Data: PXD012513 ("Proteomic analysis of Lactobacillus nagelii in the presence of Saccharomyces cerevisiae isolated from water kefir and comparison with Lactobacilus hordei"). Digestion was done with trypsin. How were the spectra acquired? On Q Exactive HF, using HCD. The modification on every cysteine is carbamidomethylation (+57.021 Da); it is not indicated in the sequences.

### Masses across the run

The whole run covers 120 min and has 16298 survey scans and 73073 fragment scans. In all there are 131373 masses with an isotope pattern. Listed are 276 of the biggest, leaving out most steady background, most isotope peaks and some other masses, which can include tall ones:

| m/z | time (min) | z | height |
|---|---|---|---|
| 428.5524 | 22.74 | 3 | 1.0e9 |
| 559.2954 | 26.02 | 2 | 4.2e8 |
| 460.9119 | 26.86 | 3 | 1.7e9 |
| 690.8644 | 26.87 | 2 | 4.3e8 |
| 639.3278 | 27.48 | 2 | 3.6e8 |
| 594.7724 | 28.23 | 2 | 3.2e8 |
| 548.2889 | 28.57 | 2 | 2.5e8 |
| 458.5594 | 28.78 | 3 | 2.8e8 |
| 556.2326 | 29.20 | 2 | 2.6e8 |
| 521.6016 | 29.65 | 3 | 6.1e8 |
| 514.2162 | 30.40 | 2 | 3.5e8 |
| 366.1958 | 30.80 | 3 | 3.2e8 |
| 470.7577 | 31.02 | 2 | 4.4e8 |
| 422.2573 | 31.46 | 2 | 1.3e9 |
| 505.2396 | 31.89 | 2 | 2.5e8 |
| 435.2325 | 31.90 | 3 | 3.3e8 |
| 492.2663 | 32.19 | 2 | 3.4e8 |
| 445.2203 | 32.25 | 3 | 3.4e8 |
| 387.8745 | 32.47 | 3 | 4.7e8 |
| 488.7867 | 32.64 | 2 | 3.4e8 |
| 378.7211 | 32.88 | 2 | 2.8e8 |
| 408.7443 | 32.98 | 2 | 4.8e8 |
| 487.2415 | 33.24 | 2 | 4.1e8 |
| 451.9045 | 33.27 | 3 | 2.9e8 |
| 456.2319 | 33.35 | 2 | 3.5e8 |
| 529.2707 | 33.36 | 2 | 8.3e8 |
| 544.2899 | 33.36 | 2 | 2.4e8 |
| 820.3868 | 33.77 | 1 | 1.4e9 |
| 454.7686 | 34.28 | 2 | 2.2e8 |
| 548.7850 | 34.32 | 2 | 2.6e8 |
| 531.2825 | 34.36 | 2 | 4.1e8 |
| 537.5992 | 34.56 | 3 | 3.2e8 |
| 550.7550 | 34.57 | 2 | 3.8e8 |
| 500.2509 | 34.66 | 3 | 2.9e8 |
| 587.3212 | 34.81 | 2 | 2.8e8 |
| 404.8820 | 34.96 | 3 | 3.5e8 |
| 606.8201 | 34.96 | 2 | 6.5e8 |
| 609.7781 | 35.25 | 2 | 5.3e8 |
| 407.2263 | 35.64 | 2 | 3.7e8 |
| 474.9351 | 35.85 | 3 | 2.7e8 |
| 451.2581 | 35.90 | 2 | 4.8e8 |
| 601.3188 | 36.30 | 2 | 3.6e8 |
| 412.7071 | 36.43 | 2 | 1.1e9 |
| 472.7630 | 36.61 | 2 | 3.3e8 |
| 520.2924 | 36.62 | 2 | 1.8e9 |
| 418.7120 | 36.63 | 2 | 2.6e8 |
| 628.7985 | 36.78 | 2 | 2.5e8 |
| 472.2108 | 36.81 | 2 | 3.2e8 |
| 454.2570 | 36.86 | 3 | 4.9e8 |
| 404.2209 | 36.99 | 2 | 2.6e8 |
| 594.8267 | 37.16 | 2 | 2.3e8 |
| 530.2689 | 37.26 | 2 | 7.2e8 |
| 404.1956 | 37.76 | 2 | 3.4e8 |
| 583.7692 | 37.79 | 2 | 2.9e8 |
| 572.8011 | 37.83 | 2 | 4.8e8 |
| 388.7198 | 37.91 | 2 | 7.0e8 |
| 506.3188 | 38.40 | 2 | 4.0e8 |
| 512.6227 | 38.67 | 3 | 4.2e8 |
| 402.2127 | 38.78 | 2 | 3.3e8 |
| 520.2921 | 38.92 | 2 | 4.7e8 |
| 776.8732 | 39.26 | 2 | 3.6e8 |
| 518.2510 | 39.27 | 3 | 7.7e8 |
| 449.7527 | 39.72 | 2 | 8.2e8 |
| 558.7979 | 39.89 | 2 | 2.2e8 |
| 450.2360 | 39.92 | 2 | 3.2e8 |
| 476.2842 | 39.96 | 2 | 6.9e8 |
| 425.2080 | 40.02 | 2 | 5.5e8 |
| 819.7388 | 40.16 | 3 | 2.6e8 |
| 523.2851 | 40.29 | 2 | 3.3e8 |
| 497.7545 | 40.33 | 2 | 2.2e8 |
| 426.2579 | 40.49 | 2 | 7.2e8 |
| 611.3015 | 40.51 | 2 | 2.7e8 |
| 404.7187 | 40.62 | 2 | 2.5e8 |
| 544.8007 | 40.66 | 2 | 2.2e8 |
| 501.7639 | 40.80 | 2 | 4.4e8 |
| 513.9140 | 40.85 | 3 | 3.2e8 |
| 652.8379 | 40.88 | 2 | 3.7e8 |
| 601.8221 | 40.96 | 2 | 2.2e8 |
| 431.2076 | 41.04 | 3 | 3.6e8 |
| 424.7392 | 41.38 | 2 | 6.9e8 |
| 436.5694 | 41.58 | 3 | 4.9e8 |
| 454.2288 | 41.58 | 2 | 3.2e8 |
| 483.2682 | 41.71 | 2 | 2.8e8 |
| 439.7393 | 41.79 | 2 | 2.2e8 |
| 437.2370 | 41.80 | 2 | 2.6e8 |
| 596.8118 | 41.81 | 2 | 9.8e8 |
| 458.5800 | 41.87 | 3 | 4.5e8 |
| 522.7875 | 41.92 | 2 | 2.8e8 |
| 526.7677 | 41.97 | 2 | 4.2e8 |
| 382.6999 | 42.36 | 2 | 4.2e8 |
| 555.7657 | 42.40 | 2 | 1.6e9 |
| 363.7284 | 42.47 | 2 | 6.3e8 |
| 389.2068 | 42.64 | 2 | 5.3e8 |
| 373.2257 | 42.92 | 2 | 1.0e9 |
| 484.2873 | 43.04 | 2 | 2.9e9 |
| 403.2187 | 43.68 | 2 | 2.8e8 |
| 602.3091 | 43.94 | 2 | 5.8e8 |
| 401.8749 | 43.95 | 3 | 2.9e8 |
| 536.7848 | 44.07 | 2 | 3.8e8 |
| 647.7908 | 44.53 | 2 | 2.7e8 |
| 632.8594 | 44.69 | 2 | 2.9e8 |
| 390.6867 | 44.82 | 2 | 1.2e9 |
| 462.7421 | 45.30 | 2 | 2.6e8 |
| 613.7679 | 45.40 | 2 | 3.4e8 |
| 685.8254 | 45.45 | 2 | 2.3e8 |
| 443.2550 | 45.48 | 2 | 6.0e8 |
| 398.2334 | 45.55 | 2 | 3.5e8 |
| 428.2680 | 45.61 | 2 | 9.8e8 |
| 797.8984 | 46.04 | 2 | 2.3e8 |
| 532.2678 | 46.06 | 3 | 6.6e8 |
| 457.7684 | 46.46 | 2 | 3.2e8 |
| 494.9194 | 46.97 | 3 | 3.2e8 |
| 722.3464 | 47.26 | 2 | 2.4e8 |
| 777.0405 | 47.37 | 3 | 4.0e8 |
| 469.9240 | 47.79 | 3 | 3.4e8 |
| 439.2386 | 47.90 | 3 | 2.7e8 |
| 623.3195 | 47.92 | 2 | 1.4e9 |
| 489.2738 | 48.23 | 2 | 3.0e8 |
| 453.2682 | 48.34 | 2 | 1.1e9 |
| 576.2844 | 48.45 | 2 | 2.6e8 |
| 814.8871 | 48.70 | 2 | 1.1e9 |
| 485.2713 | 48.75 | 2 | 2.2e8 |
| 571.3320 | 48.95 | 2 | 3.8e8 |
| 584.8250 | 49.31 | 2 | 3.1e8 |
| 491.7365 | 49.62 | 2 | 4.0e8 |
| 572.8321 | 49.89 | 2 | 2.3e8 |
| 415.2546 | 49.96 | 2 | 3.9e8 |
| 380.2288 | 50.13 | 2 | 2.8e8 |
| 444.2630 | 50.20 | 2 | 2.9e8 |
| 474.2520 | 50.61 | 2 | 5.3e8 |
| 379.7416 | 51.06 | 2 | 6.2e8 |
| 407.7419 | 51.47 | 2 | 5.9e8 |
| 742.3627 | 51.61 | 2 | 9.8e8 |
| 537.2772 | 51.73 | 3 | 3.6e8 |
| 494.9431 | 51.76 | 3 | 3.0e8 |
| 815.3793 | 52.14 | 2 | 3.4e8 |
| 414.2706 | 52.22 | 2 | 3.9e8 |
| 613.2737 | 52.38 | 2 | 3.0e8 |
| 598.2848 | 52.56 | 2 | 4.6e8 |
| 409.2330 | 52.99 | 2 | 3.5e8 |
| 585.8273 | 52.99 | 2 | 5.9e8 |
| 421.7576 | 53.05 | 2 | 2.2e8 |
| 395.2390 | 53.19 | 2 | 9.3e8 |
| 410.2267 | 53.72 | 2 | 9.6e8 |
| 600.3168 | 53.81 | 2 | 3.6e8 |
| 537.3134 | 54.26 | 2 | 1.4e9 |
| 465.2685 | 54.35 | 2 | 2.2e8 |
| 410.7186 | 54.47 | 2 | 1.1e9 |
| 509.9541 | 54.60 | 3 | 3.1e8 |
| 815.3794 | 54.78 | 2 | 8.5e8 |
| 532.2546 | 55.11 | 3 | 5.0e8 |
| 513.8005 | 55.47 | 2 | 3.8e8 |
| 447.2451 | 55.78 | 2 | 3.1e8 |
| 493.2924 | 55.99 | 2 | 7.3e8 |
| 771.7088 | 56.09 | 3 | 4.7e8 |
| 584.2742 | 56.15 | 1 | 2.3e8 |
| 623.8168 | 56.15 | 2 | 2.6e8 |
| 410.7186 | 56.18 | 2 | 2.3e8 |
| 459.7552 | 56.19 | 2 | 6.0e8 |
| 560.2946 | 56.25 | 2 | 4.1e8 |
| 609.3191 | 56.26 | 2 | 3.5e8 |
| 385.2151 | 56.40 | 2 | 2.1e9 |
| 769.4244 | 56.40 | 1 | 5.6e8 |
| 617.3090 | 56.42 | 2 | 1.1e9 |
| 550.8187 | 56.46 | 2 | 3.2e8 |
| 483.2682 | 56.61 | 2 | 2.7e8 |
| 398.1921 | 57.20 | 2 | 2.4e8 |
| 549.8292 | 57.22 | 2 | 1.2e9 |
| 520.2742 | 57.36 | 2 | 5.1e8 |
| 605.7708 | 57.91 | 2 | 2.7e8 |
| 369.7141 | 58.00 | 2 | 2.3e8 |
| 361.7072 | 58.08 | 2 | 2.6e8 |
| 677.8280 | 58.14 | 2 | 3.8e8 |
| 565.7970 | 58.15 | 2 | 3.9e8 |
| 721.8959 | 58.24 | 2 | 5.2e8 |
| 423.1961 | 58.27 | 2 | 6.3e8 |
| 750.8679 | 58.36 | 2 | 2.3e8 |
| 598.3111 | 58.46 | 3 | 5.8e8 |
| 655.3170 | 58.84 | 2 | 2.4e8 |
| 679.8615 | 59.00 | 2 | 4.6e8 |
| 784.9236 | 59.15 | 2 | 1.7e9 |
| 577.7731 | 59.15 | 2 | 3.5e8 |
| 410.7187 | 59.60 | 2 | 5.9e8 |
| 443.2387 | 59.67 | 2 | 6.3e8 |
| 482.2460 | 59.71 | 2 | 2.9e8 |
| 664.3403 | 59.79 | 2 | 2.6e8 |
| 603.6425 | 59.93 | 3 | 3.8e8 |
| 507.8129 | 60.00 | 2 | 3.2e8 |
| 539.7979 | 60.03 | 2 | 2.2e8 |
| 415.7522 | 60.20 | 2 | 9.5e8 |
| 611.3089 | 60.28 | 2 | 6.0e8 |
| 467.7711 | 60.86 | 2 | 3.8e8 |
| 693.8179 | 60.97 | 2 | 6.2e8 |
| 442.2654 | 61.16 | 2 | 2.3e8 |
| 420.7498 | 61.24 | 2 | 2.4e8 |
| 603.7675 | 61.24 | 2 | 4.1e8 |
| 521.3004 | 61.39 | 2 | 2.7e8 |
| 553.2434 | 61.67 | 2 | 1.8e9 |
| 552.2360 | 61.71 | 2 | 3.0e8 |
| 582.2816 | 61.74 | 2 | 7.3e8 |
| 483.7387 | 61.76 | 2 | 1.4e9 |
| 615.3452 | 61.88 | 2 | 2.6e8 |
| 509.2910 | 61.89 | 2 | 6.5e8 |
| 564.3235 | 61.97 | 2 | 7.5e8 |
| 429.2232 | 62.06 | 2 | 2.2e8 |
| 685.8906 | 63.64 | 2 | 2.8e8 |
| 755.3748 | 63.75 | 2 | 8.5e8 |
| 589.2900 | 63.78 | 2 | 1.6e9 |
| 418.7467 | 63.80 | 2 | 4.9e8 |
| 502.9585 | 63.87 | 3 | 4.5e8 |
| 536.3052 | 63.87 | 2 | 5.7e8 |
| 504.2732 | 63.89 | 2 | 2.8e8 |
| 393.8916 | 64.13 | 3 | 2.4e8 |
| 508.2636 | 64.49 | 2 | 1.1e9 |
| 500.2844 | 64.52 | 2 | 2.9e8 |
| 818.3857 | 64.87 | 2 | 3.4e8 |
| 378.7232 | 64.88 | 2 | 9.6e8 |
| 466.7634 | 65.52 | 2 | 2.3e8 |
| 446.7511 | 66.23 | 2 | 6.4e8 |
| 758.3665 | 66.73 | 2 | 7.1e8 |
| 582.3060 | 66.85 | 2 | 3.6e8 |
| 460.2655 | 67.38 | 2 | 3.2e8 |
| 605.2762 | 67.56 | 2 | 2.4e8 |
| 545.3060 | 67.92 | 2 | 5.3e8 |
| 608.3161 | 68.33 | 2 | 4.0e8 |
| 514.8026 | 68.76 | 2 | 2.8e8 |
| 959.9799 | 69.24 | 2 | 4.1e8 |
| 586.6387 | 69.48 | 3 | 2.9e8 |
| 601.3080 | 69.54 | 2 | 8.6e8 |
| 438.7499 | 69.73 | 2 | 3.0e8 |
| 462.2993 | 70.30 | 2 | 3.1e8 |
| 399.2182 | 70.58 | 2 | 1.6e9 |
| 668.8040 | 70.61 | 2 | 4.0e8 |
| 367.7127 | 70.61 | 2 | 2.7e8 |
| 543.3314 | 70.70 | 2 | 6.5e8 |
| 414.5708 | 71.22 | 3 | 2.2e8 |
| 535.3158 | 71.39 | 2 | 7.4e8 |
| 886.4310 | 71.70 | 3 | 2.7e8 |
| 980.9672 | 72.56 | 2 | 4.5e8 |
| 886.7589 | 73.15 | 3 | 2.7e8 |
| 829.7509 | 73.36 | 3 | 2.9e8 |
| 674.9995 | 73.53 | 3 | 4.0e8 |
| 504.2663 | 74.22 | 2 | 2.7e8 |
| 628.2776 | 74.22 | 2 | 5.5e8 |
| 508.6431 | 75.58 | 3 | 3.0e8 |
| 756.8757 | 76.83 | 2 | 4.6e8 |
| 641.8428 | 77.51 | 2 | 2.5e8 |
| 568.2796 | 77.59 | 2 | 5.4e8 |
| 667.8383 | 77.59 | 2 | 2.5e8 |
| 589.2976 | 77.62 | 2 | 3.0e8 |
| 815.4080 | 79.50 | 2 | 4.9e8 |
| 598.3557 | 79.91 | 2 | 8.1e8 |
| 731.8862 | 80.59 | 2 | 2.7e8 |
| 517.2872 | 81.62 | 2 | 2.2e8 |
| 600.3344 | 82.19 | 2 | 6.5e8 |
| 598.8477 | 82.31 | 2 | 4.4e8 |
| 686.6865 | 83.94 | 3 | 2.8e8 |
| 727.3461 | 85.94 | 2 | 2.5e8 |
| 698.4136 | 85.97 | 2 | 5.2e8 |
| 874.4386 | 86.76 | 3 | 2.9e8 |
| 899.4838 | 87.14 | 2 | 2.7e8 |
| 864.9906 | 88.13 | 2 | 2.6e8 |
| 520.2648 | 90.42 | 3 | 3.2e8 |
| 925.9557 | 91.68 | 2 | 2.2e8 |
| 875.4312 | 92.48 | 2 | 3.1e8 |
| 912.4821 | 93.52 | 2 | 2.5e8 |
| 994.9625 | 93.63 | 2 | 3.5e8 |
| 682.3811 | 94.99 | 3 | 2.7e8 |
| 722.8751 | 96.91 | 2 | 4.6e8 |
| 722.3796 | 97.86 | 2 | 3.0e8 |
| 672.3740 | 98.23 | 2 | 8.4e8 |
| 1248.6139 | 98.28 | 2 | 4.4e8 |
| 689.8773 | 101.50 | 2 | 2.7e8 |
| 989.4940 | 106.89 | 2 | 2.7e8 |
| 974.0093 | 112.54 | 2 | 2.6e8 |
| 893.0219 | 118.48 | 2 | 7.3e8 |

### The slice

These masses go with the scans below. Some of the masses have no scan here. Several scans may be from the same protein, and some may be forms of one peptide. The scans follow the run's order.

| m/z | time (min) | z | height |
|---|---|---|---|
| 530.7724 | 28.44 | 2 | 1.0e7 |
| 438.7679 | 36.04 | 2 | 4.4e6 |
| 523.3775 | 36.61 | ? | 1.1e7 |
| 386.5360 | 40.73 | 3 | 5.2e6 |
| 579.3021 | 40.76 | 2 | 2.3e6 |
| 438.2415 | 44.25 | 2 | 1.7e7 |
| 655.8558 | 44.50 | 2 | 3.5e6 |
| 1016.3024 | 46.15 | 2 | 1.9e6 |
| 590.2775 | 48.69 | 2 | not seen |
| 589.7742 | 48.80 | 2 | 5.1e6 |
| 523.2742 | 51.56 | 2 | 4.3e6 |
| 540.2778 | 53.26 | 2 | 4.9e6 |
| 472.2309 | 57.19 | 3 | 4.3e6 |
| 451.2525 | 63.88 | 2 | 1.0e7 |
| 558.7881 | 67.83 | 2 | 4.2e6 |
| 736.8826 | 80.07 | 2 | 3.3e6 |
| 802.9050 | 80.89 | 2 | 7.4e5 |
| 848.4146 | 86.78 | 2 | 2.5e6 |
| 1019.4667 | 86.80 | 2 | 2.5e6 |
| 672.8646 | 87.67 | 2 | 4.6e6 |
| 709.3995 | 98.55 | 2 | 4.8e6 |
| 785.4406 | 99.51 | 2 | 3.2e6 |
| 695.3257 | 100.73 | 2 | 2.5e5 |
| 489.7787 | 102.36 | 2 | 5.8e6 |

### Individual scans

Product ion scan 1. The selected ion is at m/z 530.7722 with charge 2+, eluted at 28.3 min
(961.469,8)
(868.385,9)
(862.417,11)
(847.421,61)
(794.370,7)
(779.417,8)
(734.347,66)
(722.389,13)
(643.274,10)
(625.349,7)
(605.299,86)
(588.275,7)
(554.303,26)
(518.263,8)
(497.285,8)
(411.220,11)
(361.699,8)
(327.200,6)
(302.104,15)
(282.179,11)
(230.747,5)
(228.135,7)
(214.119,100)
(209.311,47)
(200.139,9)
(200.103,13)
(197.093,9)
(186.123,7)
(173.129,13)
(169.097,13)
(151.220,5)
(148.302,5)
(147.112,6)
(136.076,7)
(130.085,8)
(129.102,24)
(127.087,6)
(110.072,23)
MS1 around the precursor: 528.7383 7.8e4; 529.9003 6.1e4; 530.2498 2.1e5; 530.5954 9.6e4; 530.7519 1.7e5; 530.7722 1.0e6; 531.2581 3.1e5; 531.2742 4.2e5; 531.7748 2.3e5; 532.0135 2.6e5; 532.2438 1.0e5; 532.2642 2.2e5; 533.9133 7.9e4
Proposed peptide: VNLESQQSR, 0.99
Annotation:
m/z 214.119: b2
m/z 605.299: y5
m/z 734.347: y6
m/z 847.421: y7
m/z 197.093: b2-NH3
m/z 200.139: internal-NL-CO
m/z 518.263: y4
m/z 961.469: y8
m/z 228.135: internal-NL
m/z 186.123: a2
m/z 588.275: y5-NH3
m/z 327.200: b3

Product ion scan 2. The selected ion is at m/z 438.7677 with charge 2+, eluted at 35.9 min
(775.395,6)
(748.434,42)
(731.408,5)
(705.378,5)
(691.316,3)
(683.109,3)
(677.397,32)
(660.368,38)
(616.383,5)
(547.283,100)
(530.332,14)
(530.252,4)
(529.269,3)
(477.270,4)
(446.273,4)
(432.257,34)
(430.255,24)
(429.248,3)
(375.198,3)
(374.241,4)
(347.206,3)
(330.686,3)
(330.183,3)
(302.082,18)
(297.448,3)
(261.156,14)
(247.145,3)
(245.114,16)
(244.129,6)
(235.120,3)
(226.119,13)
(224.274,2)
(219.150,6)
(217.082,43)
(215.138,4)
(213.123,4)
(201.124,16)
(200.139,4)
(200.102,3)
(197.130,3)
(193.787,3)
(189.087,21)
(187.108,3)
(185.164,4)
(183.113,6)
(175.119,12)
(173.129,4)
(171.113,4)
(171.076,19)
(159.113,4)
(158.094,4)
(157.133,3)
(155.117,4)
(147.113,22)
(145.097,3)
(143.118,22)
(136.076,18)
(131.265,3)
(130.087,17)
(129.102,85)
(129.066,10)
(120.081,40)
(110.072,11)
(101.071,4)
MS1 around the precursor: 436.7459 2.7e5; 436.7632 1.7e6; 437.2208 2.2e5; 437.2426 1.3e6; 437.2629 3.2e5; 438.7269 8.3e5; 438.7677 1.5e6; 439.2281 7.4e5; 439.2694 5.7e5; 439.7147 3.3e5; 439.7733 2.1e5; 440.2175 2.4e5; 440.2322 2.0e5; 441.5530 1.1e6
Proposed peptide: KAFVGLNK, 0.99
Annotation:
m/z 129.102: y1-H2O
m/z 748.434: y7
m/z 120.081: F immonium
m/z 660.368: y6-NH3
m/z 677.397: y6
m/z 430.255: precursor-NH3^2
m/z 147.113: y1
m/z 130.087: y1-NH3
m/z 261.156: y2
m/z 530.332: y5
m/z 244.129: y2-NH3
m/z 183.113: b2-NH3
m/z 616.383: b6
m/z 731.408: y7-NH3
m/z 446.273: b4
m/z 200.139: b2
m/z 374.241: y3
m/z 429.248: b4-NH3
m/z 330.686: y6-NH3^2
m/z 347.206: b3
m/z 330.183: b3-NH3

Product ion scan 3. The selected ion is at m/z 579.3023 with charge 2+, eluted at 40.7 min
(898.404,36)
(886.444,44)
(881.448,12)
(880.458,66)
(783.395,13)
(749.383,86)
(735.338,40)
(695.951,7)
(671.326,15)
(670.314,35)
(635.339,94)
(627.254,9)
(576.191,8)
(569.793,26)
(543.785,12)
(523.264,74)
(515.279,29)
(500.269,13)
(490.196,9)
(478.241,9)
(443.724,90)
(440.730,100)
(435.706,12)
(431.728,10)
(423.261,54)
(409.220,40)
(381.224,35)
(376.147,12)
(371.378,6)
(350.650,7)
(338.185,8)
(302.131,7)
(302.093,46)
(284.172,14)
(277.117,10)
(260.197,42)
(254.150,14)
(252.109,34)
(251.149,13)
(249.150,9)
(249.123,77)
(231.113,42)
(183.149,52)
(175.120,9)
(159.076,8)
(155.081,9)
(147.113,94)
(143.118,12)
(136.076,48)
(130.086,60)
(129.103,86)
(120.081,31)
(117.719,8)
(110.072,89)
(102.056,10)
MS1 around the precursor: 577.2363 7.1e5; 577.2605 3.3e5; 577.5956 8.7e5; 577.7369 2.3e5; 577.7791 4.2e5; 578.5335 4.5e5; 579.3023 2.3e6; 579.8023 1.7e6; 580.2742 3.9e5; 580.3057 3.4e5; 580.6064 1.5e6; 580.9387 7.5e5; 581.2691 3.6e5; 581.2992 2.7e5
Proposed peptide: ASLHNPDYLK, 0.99
Annotation:
m/z 147.113: y1
m/z 635.339: y5
m/z 443.724: y7^2
m/z 110.072: H immonium
m/z 749.383: y6
m/z 129.103: y1-H2O
m/z 523.264: b5
m/z 130.086: y1-NH3
m/z 423.261: y3
m/z 136.076: Y immonium
m/z 886.444: y7
m/z 260.197: y2
m/z 409.220: b4
m/z 735.338: b7
m/z 898.404: b8
m/z 381.224: a4
m/z 252.109: internal-HN
m/z 254.150: b3-H2O
m/z 500.269: y8^2
m/z 251.149: internal-LH
m/z 543.785: y9^2
m/z 376.147: internal-PDY
m/z 490.196: internal-NPDY
m/z 338.185: internal-SLH
m/z 159.076: b2

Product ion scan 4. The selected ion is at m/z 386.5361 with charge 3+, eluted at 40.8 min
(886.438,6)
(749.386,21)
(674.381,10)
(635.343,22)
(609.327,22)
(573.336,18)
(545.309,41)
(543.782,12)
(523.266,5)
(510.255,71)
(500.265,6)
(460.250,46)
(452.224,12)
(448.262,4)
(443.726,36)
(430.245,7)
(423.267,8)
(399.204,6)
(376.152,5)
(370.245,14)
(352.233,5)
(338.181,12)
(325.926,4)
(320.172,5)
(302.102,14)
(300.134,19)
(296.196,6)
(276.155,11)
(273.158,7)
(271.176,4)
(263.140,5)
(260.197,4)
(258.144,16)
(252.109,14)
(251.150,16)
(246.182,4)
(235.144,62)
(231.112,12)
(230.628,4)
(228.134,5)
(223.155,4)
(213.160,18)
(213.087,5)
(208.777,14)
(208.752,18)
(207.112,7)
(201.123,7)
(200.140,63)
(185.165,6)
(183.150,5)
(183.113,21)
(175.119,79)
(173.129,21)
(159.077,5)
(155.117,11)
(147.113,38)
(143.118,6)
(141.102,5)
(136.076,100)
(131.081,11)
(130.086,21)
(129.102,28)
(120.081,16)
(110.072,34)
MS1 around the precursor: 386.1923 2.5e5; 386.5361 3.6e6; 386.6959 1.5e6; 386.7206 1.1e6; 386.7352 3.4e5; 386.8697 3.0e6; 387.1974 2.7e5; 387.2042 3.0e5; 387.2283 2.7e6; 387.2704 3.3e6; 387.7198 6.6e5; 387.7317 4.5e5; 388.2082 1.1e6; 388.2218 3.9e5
Same neutral mass as scan 3, at another charge and at about the same time. Recurring here: that scan's y2, y3, y5, y6, y7, y7^2, y8^2 and y9^2.
Proposed peptide: ASLHNPDYLK, 0.99
Annotation:
m/z 136.076: Y immonium
m/z 147.113: y1
m/z 443.726: y7^2
m/z 110.072: H immonium
m/z 129.102: y1-H2O
m/z 635.343: y5
m/z 749.386: y6
m/z 130.086: y1-NH3
m/z 452.224: internal-SLHN
m/z 543.782: y9^2
m/z 338.181: internal-SLH
m/z 131.081: a2
m/z 423.267: y3
m/z 500.265: y8^2
m/z 886.438: y7
m/z 159.077: b2
m/z 320.172: internal-SLH-H2O
m/z 376.152: internal-PDY
m/z 523.266: b5
m/z 260.197: y2

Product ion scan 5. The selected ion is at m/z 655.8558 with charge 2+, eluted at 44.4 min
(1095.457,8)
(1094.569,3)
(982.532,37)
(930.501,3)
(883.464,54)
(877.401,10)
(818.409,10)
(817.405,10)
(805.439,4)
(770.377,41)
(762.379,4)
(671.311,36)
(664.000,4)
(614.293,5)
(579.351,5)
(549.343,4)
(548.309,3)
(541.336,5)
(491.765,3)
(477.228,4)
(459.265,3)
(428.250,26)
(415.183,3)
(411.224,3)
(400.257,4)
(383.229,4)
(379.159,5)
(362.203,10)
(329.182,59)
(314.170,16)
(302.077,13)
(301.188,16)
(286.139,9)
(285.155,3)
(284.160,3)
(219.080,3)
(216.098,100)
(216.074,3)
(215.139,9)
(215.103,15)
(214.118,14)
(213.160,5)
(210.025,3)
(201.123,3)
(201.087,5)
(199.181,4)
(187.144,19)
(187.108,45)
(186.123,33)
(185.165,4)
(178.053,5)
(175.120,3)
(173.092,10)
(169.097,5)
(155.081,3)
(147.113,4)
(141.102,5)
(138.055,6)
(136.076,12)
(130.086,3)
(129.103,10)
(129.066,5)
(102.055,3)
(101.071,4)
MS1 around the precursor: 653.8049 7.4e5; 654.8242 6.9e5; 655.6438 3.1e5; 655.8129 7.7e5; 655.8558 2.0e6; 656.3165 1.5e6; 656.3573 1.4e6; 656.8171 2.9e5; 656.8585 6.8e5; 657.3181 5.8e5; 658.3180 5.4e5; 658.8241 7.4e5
Proposed peptide: TNIVIVGHDAGSK, 0.99
Annotation:
m/z 216.098: b2
m/z 329.182: b3
m/z 883.464: y9
m/z 770.377: y8
m/z 982.532: y10
m/z 671.311: y7
m/z 428.250: b4
m/z 301.188: a3
m/z 362.203: y4
m/z 129.103: y1-H2O
m/z 129.066: internal-AG
m/z 614.293: y6
m/z 213.160: internal-IV
m/z 541.336: b5
m/z 147.113: y1
m/z 400.257: a4
m/z 185.165: internal-IV-CO
m/z 477.228: y5
m/z 101.071: internal-AG-CO
m/z 548.309: y11^2
m/z 491.765: y10^2
m/z 411.224: b4-NH3
m/z 130.086: y1-NH3

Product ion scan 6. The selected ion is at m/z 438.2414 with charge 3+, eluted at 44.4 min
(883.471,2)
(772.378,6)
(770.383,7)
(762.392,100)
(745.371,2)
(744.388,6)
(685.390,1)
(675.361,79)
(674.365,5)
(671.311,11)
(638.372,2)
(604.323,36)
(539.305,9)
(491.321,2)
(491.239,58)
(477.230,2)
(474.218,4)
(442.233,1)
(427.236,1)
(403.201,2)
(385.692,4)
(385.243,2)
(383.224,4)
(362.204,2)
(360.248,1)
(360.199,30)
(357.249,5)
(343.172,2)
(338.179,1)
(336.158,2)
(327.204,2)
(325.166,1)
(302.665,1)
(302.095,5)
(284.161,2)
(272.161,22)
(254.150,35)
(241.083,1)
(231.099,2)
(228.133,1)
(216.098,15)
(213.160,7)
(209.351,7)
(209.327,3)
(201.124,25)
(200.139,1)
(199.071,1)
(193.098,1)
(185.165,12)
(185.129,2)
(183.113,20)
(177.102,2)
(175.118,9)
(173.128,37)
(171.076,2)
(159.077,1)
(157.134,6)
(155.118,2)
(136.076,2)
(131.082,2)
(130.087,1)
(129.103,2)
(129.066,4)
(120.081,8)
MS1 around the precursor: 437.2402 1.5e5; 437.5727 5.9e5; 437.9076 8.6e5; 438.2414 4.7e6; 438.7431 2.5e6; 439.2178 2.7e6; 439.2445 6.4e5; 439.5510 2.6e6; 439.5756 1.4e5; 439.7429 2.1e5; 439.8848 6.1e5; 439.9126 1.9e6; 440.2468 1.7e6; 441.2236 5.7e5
Proposed peptide: TNIVIVGHDAGSK selected as M+2, 0.80; anything else, 0.20
Annotation:
m/z 216.098: b2
m/z 671.311: y7
m/z 539.305: y11-H2O^2
m/z 770.383: y8
m/z 385.692: y8^2
m/z 336.158: y7^2
m/z 129.103: y1-H2O
m/z 477.230: y5
m/z 883.471: y9
m/z 362.204: y4
m/z 130.087: y1-NH3
m/z 442.233: y9^2
m/z 199.071: b2-NH3

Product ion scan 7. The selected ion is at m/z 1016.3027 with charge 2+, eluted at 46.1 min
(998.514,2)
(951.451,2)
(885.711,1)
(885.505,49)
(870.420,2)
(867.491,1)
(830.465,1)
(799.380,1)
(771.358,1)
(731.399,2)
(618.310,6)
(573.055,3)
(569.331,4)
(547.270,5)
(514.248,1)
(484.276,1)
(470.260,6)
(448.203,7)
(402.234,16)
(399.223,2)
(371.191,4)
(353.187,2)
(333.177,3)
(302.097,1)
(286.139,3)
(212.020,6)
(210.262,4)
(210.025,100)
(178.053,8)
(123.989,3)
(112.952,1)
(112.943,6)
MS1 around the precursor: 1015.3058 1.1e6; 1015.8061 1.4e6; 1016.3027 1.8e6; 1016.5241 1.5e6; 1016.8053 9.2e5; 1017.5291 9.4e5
Proposed peptide: unassigned

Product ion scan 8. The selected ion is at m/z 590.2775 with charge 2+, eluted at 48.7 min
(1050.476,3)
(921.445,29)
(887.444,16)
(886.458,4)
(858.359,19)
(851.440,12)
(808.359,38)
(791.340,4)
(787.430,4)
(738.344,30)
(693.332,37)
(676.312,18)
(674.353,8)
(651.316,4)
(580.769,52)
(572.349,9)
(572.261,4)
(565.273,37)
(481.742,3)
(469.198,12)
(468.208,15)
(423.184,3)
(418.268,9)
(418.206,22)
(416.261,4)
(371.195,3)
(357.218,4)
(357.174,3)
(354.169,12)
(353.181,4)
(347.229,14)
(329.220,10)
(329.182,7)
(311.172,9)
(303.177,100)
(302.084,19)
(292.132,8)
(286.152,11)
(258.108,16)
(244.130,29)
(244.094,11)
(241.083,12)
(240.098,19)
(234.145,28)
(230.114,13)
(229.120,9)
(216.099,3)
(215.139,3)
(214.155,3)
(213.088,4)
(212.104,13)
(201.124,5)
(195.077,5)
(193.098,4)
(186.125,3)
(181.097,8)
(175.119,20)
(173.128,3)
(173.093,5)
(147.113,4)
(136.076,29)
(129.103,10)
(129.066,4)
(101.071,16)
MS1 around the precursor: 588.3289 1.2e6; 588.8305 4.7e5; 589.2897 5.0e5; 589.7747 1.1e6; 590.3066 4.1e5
Proposed peptide: QELDQFDQR selected as M+1, 0.99
Annotation:
m/z 303.177: y2
m/z 580.769: precursor-H2O^2
m/z 808.359: y6
m/z 565.273: y4
m/z 693.332: y5
m/z 921.445: y7
m/z 418.206: y3
m/z 175.119: y1
m/z 240.098: b2-H2O
m/z 858.359: b7-H2O
m/z 676.312: y5-NH3
m/z 101.071: a1
m/z 258.108: b2
m/z 468.208: b4-H2O
m/z 230.114: a2
m/z 469.198: b4-NH3
m/z 354.169: b3-NH3
m/z 241.083: b2-NH3
m/z 286.152: y2-NH3
m/z 244.094: internal-DQ
m/z 229.120: internal-LD
m/z 201.124: internal-LD-CO
m/z 353.181: b3-H2O
m/z 791.340: y6-NH3
m/z 371.195: b3
m/z 357.174: internal-LDQ
m/z 216.099: internal-DQ-CO
m/z 1050.476: y8

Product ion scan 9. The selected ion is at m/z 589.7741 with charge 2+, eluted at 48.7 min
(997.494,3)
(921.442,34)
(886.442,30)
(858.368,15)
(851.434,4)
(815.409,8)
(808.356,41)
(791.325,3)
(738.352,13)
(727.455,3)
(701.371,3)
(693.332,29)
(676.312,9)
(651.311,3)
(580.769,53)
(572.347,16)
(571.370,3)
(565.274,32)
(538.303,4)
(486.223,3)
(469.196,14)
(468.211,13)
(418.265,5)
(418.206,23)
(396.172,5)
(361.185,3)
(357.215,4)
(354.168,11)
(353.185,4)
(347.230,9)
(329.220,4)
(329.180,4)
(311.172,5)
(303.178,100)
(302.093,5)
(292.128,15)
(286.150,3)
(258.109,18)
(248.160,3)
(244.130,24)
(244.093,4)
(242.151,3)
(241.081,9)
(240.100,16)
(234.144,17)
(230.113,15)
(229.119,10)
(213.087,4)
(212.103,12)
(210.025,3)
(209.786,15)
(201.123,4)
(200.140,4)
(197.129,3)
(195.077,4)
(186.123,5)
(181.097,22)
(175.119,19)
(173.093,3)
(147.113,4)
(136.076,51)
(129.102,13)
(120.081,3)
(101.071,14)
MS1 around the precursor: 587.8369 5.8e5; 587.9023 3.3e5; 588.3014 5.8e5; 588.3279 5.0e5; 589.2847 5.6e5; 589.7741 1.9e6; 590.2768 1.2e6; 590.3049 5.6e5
Proposed peptide: QELDQFDQR, 0.99
Annotation:
m/z 303.178: y2
m/z 580.769: precursor-H2O^2
m/z 808.356: y6
m/z 921.442: y7
m/z 565.274: y4
m/z 693.332: y5
m/z 418.206: y3
m/z 175.119: y1
m/z 258.109: b2
m/z 240.100: b2-H2O
m/z 858.368: b7-H2O
m/z 230.113: a2
m/z 469.196: b4-NH3
m/z 101.071: a1
m/z 468.211: b4-H2O
m/z 354.168: b3-NH3
m/z 229.119: internal-LD
m/z 676.312: y5-NH3
m/z 241.081: b2-NH3
m/z 396.172: y6-NH3^2
m/z 244.093: internal-DQ
m/z 353.185: b3-H2O
m/z 201.123: internal-LD-CO
m/z 486.223: b4
m/z 286.150: y2-NH3
m/z 791.325: y6-NH3
m/z 120.081: F immonium

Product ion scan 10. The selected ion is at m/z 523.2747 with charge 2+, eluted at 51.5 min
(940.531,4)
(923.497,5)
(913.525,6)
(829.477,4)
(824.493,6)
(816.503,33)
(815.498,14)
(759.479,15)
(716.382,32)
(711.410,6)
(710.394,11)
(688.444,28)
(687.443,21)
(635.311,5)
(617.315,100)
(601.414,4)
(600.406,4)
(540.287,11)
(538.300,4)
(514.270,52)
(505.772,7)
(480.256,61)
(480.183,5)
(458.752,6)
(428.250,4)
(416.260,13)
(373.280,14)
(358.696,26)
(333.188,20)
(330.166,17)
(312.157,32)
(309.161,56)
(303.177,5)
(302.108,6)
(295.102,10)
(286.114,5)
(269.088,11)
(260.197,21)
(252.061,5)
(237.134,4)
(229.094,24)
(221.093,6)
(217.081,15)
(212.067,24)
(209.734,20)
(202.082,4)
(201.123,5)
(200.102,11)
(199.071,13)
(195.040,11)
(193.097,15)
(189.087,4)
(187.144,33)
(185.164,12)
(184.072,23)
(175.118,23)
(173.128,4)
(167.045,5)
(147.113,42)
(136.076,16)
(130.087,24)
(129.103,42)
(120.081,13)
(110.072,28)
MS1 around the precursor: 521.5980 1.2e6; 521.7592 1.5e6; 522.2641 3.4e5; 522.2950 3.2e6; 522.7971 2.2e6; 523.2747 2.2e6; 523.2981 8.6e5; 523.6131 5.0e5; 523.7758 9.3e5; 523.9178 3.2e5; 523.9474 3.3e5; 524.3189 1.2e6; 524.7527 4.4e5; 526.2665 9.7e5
Proposed peptide: ESLVHFASR, 0.99
Annotation:
m/z 617.315: y5
m/z 480.256: y4
m/z 309.161: y5^2
m/z 514.270: precursor-H2O^2
m/z 312.157: b3-H2O
m/z 716.382: y6
m/z 110.072: H immonium
m/z 358.696: y6^2
m/z 175.118: y1
m/z 333.188: y3
m/z 330.166: b3
m/z 217.081: b2
m/z 199.071: b2-H2O
m/z 120.081: F immonium
m/z 458.752: y8^2
m/z 201.123: internal-SL
m/z 189.087: a2
m/z 173.128: internal-SL-CO
m/z 237.134: internal-VH
Apparently also in the isolation window: NNGASNILIK [z=2] - y1 147.113, b2 229.094, y2 260.197, b3 286.114, y3 373.280, y5 600.406, y6 687.443, y8 815.498

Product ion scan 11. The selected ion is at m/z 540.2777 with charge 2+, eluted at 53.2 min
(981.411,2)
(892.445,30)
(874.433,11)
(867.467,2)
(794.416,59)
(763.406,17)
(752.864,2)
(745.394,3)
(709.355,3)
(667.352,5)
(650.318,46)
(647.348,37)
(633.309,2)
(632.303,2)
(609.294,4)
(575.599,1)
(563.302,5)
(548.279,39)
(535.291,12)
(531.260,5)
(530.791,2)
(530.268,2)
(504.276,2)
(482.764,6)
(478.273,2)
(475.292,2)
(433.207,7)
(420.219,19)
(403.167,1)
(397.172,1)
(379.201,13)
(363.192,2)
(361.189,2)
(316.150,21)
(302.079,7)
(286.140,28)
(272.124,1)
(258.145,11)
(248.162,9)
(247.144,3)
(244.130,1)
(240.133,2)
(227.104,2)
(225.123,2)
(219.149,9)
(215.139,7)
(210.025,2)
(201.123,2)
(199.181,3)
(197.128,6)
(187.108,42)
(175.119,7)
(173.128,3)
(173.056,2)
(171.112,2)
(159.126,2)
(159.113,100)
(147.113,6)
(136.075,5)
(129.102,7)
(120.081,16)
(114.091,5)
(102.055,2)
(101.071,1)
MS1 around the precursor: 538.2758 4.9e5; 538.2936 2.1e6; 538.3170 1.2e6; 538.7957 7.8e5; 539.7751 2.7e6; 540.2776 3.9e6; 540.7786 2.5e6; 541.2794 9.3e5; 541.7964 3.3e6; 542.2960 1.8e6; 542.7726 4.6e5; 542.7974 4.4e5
Proposed peptide: DGIFVQGSTR, 0.99
Annotation:
m/z 794.416: y7
m/z 548.279: y5
m/z 647.348: y6
m/z 286.140: b3
m/z 420.219: y4
m/z 120.081: F immonium
m/z 258.145: a3
m/z 433.207: b4
m/z 175.119: y1
m/z 482.764: y9^2
m/z 173.056: b2
m/z 530.268: y5-H2O
m/z 101.071: Q immonium
Apparently also in the isolation window: SVEIDGVMTK [z=2] - y1 147.113, b2 187.108, y2 248.162, b3 316.150, y3 379.201, y4 478.273, y5 535.291, y6 650.318, y7 763.406, y8 892.445

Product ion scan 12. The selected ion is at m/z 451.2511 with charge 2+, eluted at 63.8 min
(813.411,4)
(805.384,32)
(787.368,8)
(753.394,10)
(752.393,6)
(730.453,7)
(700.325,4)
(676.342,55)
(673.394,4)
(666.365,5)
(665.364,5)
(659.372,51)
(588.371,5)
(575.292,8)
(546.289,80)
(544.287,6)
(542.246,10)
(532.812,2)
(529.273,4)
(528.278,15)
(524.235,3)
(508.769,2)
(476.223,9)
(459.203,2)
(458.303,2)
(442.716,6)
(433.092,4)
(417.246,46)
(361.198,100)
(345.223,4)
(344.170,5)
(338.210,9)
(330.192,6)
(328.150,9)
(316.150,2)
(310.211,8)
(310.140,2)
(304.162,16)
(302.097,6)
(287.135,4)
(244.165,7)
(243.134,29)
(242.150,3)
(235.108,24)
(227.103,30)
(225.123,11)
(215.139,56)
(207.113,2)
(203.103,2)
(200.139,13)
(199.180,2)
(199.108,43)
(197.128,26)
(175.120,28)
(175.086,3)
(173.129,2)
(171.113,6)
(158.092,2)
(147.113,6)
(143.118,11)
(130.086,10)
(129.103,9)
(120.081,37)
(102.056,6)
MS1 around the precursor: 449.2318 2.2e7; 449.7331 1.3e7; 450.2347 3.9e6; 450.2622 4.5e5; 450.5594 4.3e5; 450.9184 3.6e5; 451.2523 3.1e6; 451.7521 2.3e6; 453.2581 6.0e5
Proposed peptide: ELIELER, 0.99
Annotation:
m/z 546.289: y4
m/z 215.139: a2
m/z 659.372: y5
m/z 417.246: y3
m/z 243.134: b2
m/z 175.120: y1
m/z 304.162: y2
m/z 528.278: y4-H2O
m/z 225.123: b2-H2O
m/z 338.210: b3-H2O
m/z 102.056: a1
m/z 330.192: y5^2
m/z 287.135: y2-NH3
m/z 158.092: y1-NH3

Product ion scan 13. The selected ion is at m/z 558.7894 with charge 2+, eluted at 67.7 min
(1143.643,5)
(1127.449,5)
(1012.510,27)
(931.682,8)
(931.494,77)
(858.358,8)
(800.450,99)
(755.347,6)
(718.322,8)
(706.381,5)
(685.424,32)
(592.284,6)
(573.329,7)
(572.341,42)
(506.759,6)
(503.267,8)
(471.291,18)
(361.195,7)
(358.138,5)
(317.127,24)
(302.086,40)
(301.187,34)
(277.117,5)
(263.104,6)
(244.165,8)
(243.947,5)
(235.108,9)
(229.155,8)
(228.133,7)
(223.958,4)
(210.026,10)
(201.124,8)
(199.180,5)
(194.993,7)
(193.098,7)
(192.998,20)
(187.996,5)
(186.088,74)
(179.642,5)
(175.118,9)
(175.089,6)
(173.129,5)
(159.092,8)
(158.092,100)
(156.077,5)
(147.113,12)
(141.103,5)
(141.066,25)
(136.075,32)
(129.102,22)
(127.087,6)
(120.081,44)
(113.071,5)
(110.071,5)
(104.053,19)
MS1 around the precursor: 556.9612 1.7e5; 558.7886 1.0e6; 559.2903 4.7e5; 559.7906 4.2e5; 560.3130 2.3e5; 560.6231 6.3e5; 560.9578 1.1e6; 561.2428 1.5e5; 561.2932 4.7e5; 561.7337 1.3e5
Proposed peptide: NAMDITGLGPK, 0.99
Annotation:
m/z 158.092: a2
m/z 800.450: y8
m/z 931.494: y9
m/z 186.088: b2
m/z 572.341: y6
m/z 301.187: y3
m/z 685.424: y7
m/z 317.127: b3
m/z 129.102: y1-H2O
m/z 104.053: M immonium
m/z 471.291: y5
m/z 147.113: y1
m/z 244.165: y2
m/z 228.133: internal-GLG

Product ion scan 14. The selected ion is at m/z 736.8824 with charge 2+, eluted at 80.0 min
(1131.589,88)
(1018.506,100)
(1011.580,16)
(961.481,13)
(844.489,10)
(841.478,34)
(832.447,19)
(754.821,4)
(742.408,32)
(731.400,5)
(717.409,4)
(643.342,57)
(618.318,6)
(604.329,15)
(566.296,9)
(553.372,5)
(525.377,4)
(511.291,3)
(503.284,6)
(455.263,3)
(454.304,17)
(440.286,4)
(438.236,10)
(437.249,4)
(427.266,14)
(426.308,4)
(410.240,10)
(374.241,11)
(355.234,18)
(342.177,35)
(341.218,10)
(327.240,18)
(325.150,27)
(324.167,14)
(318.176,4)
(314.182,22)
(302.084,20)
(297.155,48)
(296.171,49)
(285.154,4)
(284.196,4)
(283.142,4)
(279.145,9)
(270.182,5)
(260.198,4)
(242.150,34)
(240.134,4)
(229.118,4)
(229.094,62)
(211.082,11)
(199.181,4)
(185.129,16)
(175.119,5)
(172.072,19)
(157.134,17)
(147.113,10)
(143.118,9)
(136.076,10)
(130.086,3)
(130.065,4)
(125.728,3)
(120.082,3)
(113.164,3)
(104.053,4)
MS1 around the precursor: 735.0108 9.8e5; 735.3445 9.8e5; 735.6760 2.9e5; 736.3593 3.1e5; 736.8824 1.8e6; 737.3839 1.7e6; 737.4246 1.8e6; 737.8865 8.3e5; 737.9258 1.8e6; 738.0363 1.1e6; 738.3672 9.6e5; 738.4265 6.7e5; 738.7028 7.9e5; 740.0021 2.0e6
Proposed peptide: GNGIIGEDITENLK, 0.99
Annotation:
m/z 1018.506: y9
m/z 1131.589: y10
m/z 229.094: b3
m/z 342.177: b4
m/z 325.150: b4-NH3
m/z 314.182: a4
m/z 172.072: b2
m/z 832.447: y7
m/z 604.329: y5
m/z 427.266: a5
m/z 324.167: b4-H2O
m/z 961.481: y8
m/z 374.241: y3
m/z 211.082: b3-H2O
m/z 438.236: b5-NH3
m/z 147.113: y1
m/z 341.218: internal-GIIG
m/z 566.296: y10^2
m/z 503.284: y4
m/z 717.409: y6
m/z 437.249: b5-H2O
m/z 229.118: internal-DI
m/z 284.196: internal-GII
m/z 260.198: y2
m/z 285.154: internal-NGI
m/z 455.263: b5
m/z 130.086: y1-NH3

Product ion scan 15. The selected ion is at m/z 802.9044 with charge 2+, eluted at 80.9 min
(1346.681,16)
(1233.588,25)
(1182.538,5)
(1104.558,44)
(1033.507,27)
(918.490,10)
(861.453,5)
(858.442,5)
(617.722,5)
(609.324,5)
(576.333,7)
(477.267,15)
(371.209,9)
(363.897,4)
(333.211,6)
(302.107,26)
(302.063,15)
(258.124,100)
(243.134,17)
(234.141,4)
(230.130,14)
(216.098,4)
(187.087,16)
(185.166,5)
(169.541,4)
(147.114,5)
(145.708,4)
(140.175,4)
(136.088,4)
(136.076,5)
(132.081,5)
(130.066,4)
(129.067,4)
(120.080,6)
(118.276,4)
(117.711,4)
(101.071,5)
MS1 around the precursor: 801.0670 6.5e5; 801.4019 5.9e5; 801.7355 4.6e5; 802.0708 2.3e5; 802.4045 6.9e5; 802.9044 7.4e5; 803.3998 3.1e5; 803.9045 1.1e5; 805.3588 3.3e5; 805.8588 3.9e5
Proposed peptide: AWLEAN(deam)GADVVGSVSK selected as M+1, 0.90
Annotation:
m/z 258.124: b2
m/z 1104.558: y12
m/z 1033.507: y11
m/z 1233.588: y13
m/z 243.134: internal-LE
m/z 1346.681: y14
m/z 477.267: y5
m/z 230.130: a2
m/z 918.490: y10
m/z 371.209: b3
m/z 576.333: y6
m/z 333.211: y3
m/z 147.114: y1
m/z 861.453: y9
m/z 101.071: internal-GA-CO
m/z 234.141: y2
m/z 129.067: internal-GA

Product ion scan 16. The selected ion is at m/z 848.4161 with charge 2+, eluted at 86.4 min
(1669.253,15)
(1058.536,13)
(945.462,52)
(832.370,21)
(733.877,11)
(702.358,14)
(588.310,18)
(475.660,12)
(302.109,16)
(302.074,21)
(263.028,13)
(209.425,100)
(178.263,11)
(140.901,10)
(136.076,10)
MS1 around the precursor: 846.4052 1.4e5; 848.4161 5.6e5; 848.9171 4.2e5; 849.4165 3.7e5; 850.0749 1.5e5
Proposed peptide: EYPTFILEDSPTQR, 0.90
Annotation:
m/z 945.462: y8
m/z 832.370: y7
m/z 588.310: y5
m/z 702.358: y12^2
m/z 1058.536: y9
m/z 136.076: Y immonium

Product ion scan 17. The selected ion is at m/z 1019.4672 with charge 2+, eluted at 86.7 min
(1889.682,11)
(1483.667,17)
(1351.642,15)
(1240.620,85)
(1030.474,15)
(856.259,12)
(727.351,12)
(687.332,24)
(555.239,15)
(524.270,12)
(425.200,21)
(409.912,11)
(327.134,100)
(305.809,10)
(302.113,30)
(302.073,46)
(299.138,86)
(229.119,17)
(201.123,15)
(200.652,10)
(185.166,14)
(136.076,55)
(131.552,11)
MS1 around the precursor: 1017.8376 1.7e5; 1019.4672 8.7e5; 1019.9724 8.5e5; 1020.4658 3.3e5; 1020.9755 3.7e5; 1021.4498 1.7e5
Proposed peptide: YYVEDQPIVEDYVYDK, 0.90
Annotation:
m/z 327.134: b2
m/z 299.138: a2
m/z 1240.620: y10
m/z 136.076: Y immonium
m/z 687.332: y5
m/z 425.200: y3
m/z 1483.667: y12
m/z 229.119: internal-VE
m/z 1351.642: y11-NH3
m/z 555.239: b4
m/z 201.123: internal-VE-CO
m/z 1030.474: y8
m/z 524.270: y4

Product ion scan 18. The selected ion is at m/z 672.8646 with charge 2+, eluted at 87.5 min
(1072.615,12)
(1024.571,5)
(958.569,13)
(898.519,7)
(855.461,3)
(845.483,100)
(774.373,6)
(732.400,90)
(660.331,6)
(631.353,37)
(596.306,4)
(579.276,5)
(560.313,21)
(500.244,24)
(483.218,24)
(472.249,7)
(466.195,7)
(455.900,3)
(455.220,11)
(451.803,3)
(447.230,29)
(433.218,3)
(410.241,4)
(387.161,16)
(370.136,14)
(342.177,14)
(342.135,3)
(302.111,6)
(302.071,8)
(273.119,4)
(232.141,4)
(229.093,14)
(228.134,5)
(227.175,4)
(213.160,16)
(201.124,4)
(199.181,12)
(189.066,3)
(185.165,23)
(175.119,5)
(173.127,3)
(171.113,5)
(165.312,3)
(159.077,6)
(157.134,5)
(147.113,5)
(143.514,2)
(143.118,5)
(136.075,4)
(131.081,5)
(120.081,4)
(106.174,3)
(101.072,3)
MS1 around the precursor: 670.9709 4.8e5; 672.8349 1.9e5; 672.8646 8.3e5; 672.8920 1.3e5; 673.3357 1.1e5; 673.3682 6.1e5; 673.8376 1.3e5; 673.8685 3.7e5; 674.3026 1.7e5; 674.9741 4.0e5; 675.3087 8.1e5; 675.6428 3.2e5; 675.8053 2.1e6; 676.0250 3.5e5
Proposed peptide: SANNLLTAIANSR, 0.99
Annotation:
m/z 845.483: y8
m/z 732.400: y7
m/z 631.353: y6
m/z 447.230: y4
m/z 483.218: b5-NH3
m/z 500.244: b5
m/z 560.313: y5
m/z 387.161: b4
m/z 370.136: b4-NH3
m/z 342.177: internal-NNL
m/z 229.093: internal-NN
m/z 958.569: y9
m/z 199.181: internal-LL-CO
m/z 1072.615: y10
m/z 472.249: a5
m/z 159.077: b2
m/z 131.081: a2
m/z 228.134: internal-NL
m/z 175.119: y1
m/z 273.119: b3
m/z 596.306: b6-NH3
m/z 227.175: internal-LL

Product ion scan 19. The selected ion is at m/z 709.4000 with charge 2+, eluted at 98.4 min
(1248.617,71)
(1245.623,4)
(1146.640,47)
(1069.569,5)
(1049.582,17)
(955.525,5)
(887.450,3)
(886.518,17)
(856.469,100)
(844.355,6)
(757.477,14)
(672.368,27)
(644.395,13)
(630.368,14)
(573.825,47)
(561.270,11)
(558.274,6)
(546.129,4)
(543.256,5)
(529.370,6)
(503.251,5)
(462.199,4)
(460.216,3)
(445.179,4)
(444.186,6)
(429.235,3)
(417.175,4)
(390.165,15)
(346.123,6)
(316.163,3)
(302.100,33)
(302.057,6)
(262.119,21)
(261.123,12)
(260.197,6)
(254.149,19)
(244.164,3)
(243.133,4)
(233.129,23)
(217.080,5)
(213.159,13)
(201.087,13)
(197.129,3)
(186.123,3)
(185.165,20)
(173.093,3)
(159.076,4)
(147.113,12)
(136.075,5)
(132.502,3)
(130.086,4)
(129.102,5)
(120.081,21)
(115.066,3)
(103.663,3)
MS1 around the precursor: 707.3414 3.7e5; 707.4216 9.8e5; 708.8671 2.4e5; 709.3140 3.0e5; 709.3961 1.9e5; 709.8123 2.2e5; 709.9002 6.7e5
Proposed peptide: ASLPYEIDGIVLK, 0.99
Annotation:
m/z 573.825: y10^2
m/z 1146.640: y10
m/z 254.149: b3-H2O
m/z 1049.582: y9
m/z 886.518: y8
m/z 390.165: internal-PYE
m/z 757.477: y7
m/z 630.368: y11^2
m/z 644.395: y6
m/z 147.113: y1
m/z 260.197: y2
m/z 529.370: y5
m/z 136.075: Y immonium
m/z 503.251: internal-LPYE
m/z 129.102: y1-H2O
m/z 130.086: y1-NH3
m/z 159.076: b2
m/z 244.164: a3

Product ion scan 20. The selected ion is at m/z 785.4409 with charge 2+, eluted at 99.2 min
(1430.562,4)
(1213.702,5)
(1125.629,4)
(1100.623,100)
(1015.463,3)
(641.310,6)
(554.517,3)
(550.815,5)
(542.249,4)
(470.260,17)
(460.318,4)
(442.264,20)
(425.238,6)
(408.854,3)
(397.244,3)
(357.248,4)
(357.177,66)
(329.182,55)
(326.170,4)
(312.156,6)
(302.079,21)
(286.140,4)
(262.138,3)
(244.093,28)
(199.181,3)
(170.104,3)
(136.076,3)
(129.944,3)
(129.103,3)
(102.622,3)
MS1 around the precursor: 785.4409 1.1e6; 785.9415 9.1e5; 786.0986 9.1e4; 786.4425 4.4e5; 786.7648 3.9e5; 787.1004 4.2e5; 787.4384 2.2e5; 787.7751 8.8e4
Proposed peptide: AGDIIPEVSEVVLTK, 0.90
Annotation:
m/z 1100.623: y10
m/z 357.177: b4
m/z 329.182: a4
m/z 244.093: b3
m/z 442.264: a5
m/z 470.260: b5
m/z 641.310: internal-PEVSEV
m/z 550.815: y10^2
m/z 1213.702: y11
m/z 326.170: internal-PEV
m/z 460.318: y4
m/z 286.140: internal-GDI
m/z 542.249: internal-PEVSE
m/z 129.103: y1-H2O

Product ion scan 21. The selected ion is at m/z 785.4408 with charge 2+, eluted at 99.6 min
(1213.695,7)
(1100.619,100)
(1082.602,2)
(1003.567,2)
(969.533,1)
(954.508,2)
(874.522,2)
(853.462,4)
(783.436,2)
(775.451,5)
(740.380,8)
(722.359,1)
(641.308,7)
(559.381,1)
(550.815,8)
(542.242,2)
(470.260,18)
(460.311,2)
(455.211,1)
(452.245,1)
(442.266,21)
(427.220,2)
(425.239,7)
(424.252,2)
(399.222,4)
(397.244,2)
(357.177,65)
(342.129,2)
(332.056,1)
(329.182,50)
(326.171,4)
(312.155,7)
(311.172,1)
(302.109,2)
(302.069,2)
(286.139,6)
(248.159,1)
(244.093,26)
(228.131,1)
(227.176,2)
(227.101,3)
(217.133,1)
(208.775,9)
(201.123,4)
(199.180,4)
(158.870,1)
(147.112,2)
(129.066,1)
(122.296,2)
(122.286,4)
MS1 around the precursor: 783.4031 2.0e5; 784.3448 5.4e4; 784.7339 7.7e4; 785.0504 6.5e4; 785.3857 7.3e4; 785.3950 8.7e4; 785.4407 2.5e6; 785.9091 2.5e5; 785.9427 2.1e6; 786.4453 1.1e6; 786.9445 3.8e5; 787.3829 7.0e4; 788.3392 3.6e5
Same precursor as scan 20 and at about the same time. Shared peaks include scan 20's b3, b4, b5, y4, y10, y10^2 and y11.
Proposed peptide: AGDIIPEVSEVVLTK, 0.99
Annotation:
m/z 1100.619: y10
m/z 357.177: b4
m/z 329.182: a4
m/z 244.093: b3
m/z 442.266: a5
m/z 470.260: b5
m/z 550.815: y10^2
m/z 1213.695: y11
m/z 286.139: internal-GDI
m/z 775.451: y7
m/z 399.222: internal-GDII
m/z 199.180: internal-II-CO
m/z 326.171: internal-PEV
m/z 227.101: internal-PE
m/z 874.522: y8
m/z 460.311: y4
m/z 1003.567: y9
m/z 227.176: internal-II
m/z 1082.602: y10-H2O
m/z 147.112: y1
m/z 542.242: internal-PEVSE
m/z 452.245: b5-H2O
m/z 248.159: y2
m/z 559.381: y5
m/z 129.066: b2

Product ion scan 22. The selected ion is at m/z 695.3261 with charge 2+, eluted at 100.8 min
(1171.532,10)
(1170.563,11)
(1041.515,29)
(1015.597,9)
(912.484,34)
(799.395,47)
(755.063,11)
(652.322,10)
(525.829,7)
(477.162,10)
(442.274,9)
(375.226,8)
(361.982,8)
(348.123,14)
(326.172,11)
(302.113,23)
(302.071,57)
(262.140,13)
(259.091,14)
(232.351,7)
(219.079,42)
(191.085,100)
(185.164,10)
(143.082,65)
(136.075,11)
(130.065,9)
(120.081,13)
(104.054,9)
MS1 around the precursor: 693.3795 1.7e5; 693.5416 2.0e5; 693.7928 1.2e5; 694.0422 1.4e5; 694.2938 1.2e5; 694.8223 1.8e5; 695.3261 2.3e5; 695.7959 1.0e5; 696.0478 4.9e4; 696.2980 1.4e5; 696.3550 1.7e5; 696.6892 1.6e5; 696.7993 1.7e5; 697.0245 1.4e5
Proposed peptide: SMEEIFNYIDK selected as M+1, 0.99
Annotation:
m/z 191.085: a2
m/z 799.395: y6
m/z 219.079: b2
m/z 912.484: y7
m/z 1041.515: y8
m/z 259.091: internal-EE
m/z 348.123: b3
m/z 262.140: y2
m/z 120.081: F immonium
m/z 136.075: Y immonium
m/z 1170.563: y9
m/z 477.162: b4
m/z 652.322: y5
m/z 104.054: M immonium
m/z 375.226: y3

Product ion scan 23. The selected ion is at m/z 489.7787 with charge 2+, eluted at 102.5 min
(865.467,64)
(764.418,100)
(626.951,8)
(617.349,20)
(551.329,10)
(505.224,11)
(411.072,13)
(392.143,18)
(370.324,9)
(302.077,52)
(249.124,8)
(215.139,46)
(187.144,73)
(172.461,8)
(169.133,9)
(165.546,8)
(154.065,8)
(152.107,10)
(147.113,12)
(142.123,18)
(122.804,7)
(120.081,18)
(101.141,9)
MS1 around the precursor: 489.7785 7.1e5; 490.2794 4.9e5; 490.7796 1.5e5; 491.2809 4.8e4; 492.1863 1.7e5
Proposed peptide: LTFEDLLK, 0.85; anything else, 0.15
Annotation:
m/z 764.418: y6
m/z 187.144: a2
m/z 865.467: y7
m/z 215.139: b2
m/z 617.349: y5
m/z 392.143: internal-FED
m/z 120.081: F immonium
m/z 147.113: y1
m/z 249.124: internal-TF

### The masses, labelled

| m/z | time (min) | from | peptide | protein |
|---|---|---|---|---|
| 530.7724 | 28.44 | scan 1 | VNLESQQSR | ligA |
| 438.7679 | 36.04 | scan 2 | KAFVGLNK | ligA |
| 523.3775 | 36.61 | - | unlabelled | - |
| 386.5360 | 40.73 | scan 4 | ASLHNPDYLK | ligA |
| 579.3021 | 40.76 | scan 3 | ASLHNPDYLK | ligA |
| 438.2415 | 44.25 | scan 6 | TNIVIVGHDAGSK selected as M+2 (uncertain) | ligA, if the peptide is right |
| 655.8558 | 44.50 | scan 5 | TNIVIVGHDAGSK | ligA |
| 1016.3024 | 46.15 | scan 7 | unlabelled | - |
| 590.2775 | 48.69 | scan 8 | QELDQFDQR selected as M+1 | ligA |
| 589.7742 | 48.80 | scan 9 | QELDQFDQR | ligA |
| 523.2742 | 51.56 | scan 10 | ESLVHFASR | ligA |
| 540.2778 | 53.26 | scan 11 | DGIFVQGSTR | ligA |
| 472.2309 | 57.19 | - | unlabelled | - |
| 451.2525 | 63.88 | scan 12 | ELIELER | ligA |
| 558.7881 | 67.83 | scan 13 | NAMDITGLGPK | ligA |
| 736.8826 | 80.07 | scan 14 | GNGIIGEDITENLK | ligA |
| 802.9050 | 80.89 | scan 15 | AWLEAN(deam)GADVVGSVSK selected as M+1 | ligA |
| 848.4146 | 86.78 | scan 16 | EYPTFILEDSPTQR | ligA |
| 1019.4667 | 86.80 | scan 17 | YYVEDQPIVEDYVYDK | ligA |
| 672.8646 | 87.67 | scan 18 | SANNLLTAIANSR | ligA |
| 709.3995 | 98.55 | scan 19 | ASLPYEIDGIVLK | ligA |
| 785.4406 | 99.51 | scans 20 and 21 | AGDIIPEVSEVVLTK | ligA |
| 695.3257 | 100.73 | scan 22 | SMEEIFNYIDK selected as M+1 | ligA |
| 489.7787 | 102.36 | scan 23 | LTFEDLLK | ligA |

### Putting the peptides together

- Scans 1, 2, 3, 4, 5, 8, 9, 10, 11, 12, 13, 14, 15, 16, 17, 18, 19, 20, 21, 22 and 23: 18 peptides of DNA ligase (ligA, A0A3S6QMN4, Liquorilactobacillus hordei). These scans cover residues 27-42, 46-66, 94-102, 130-153, 179-186, 252-271, 277-289, 355-364, 379-393, 436-455, 475-482, 490-502, 619-634 and 636-648 of its 673 residues. Scan 6 may belong here too.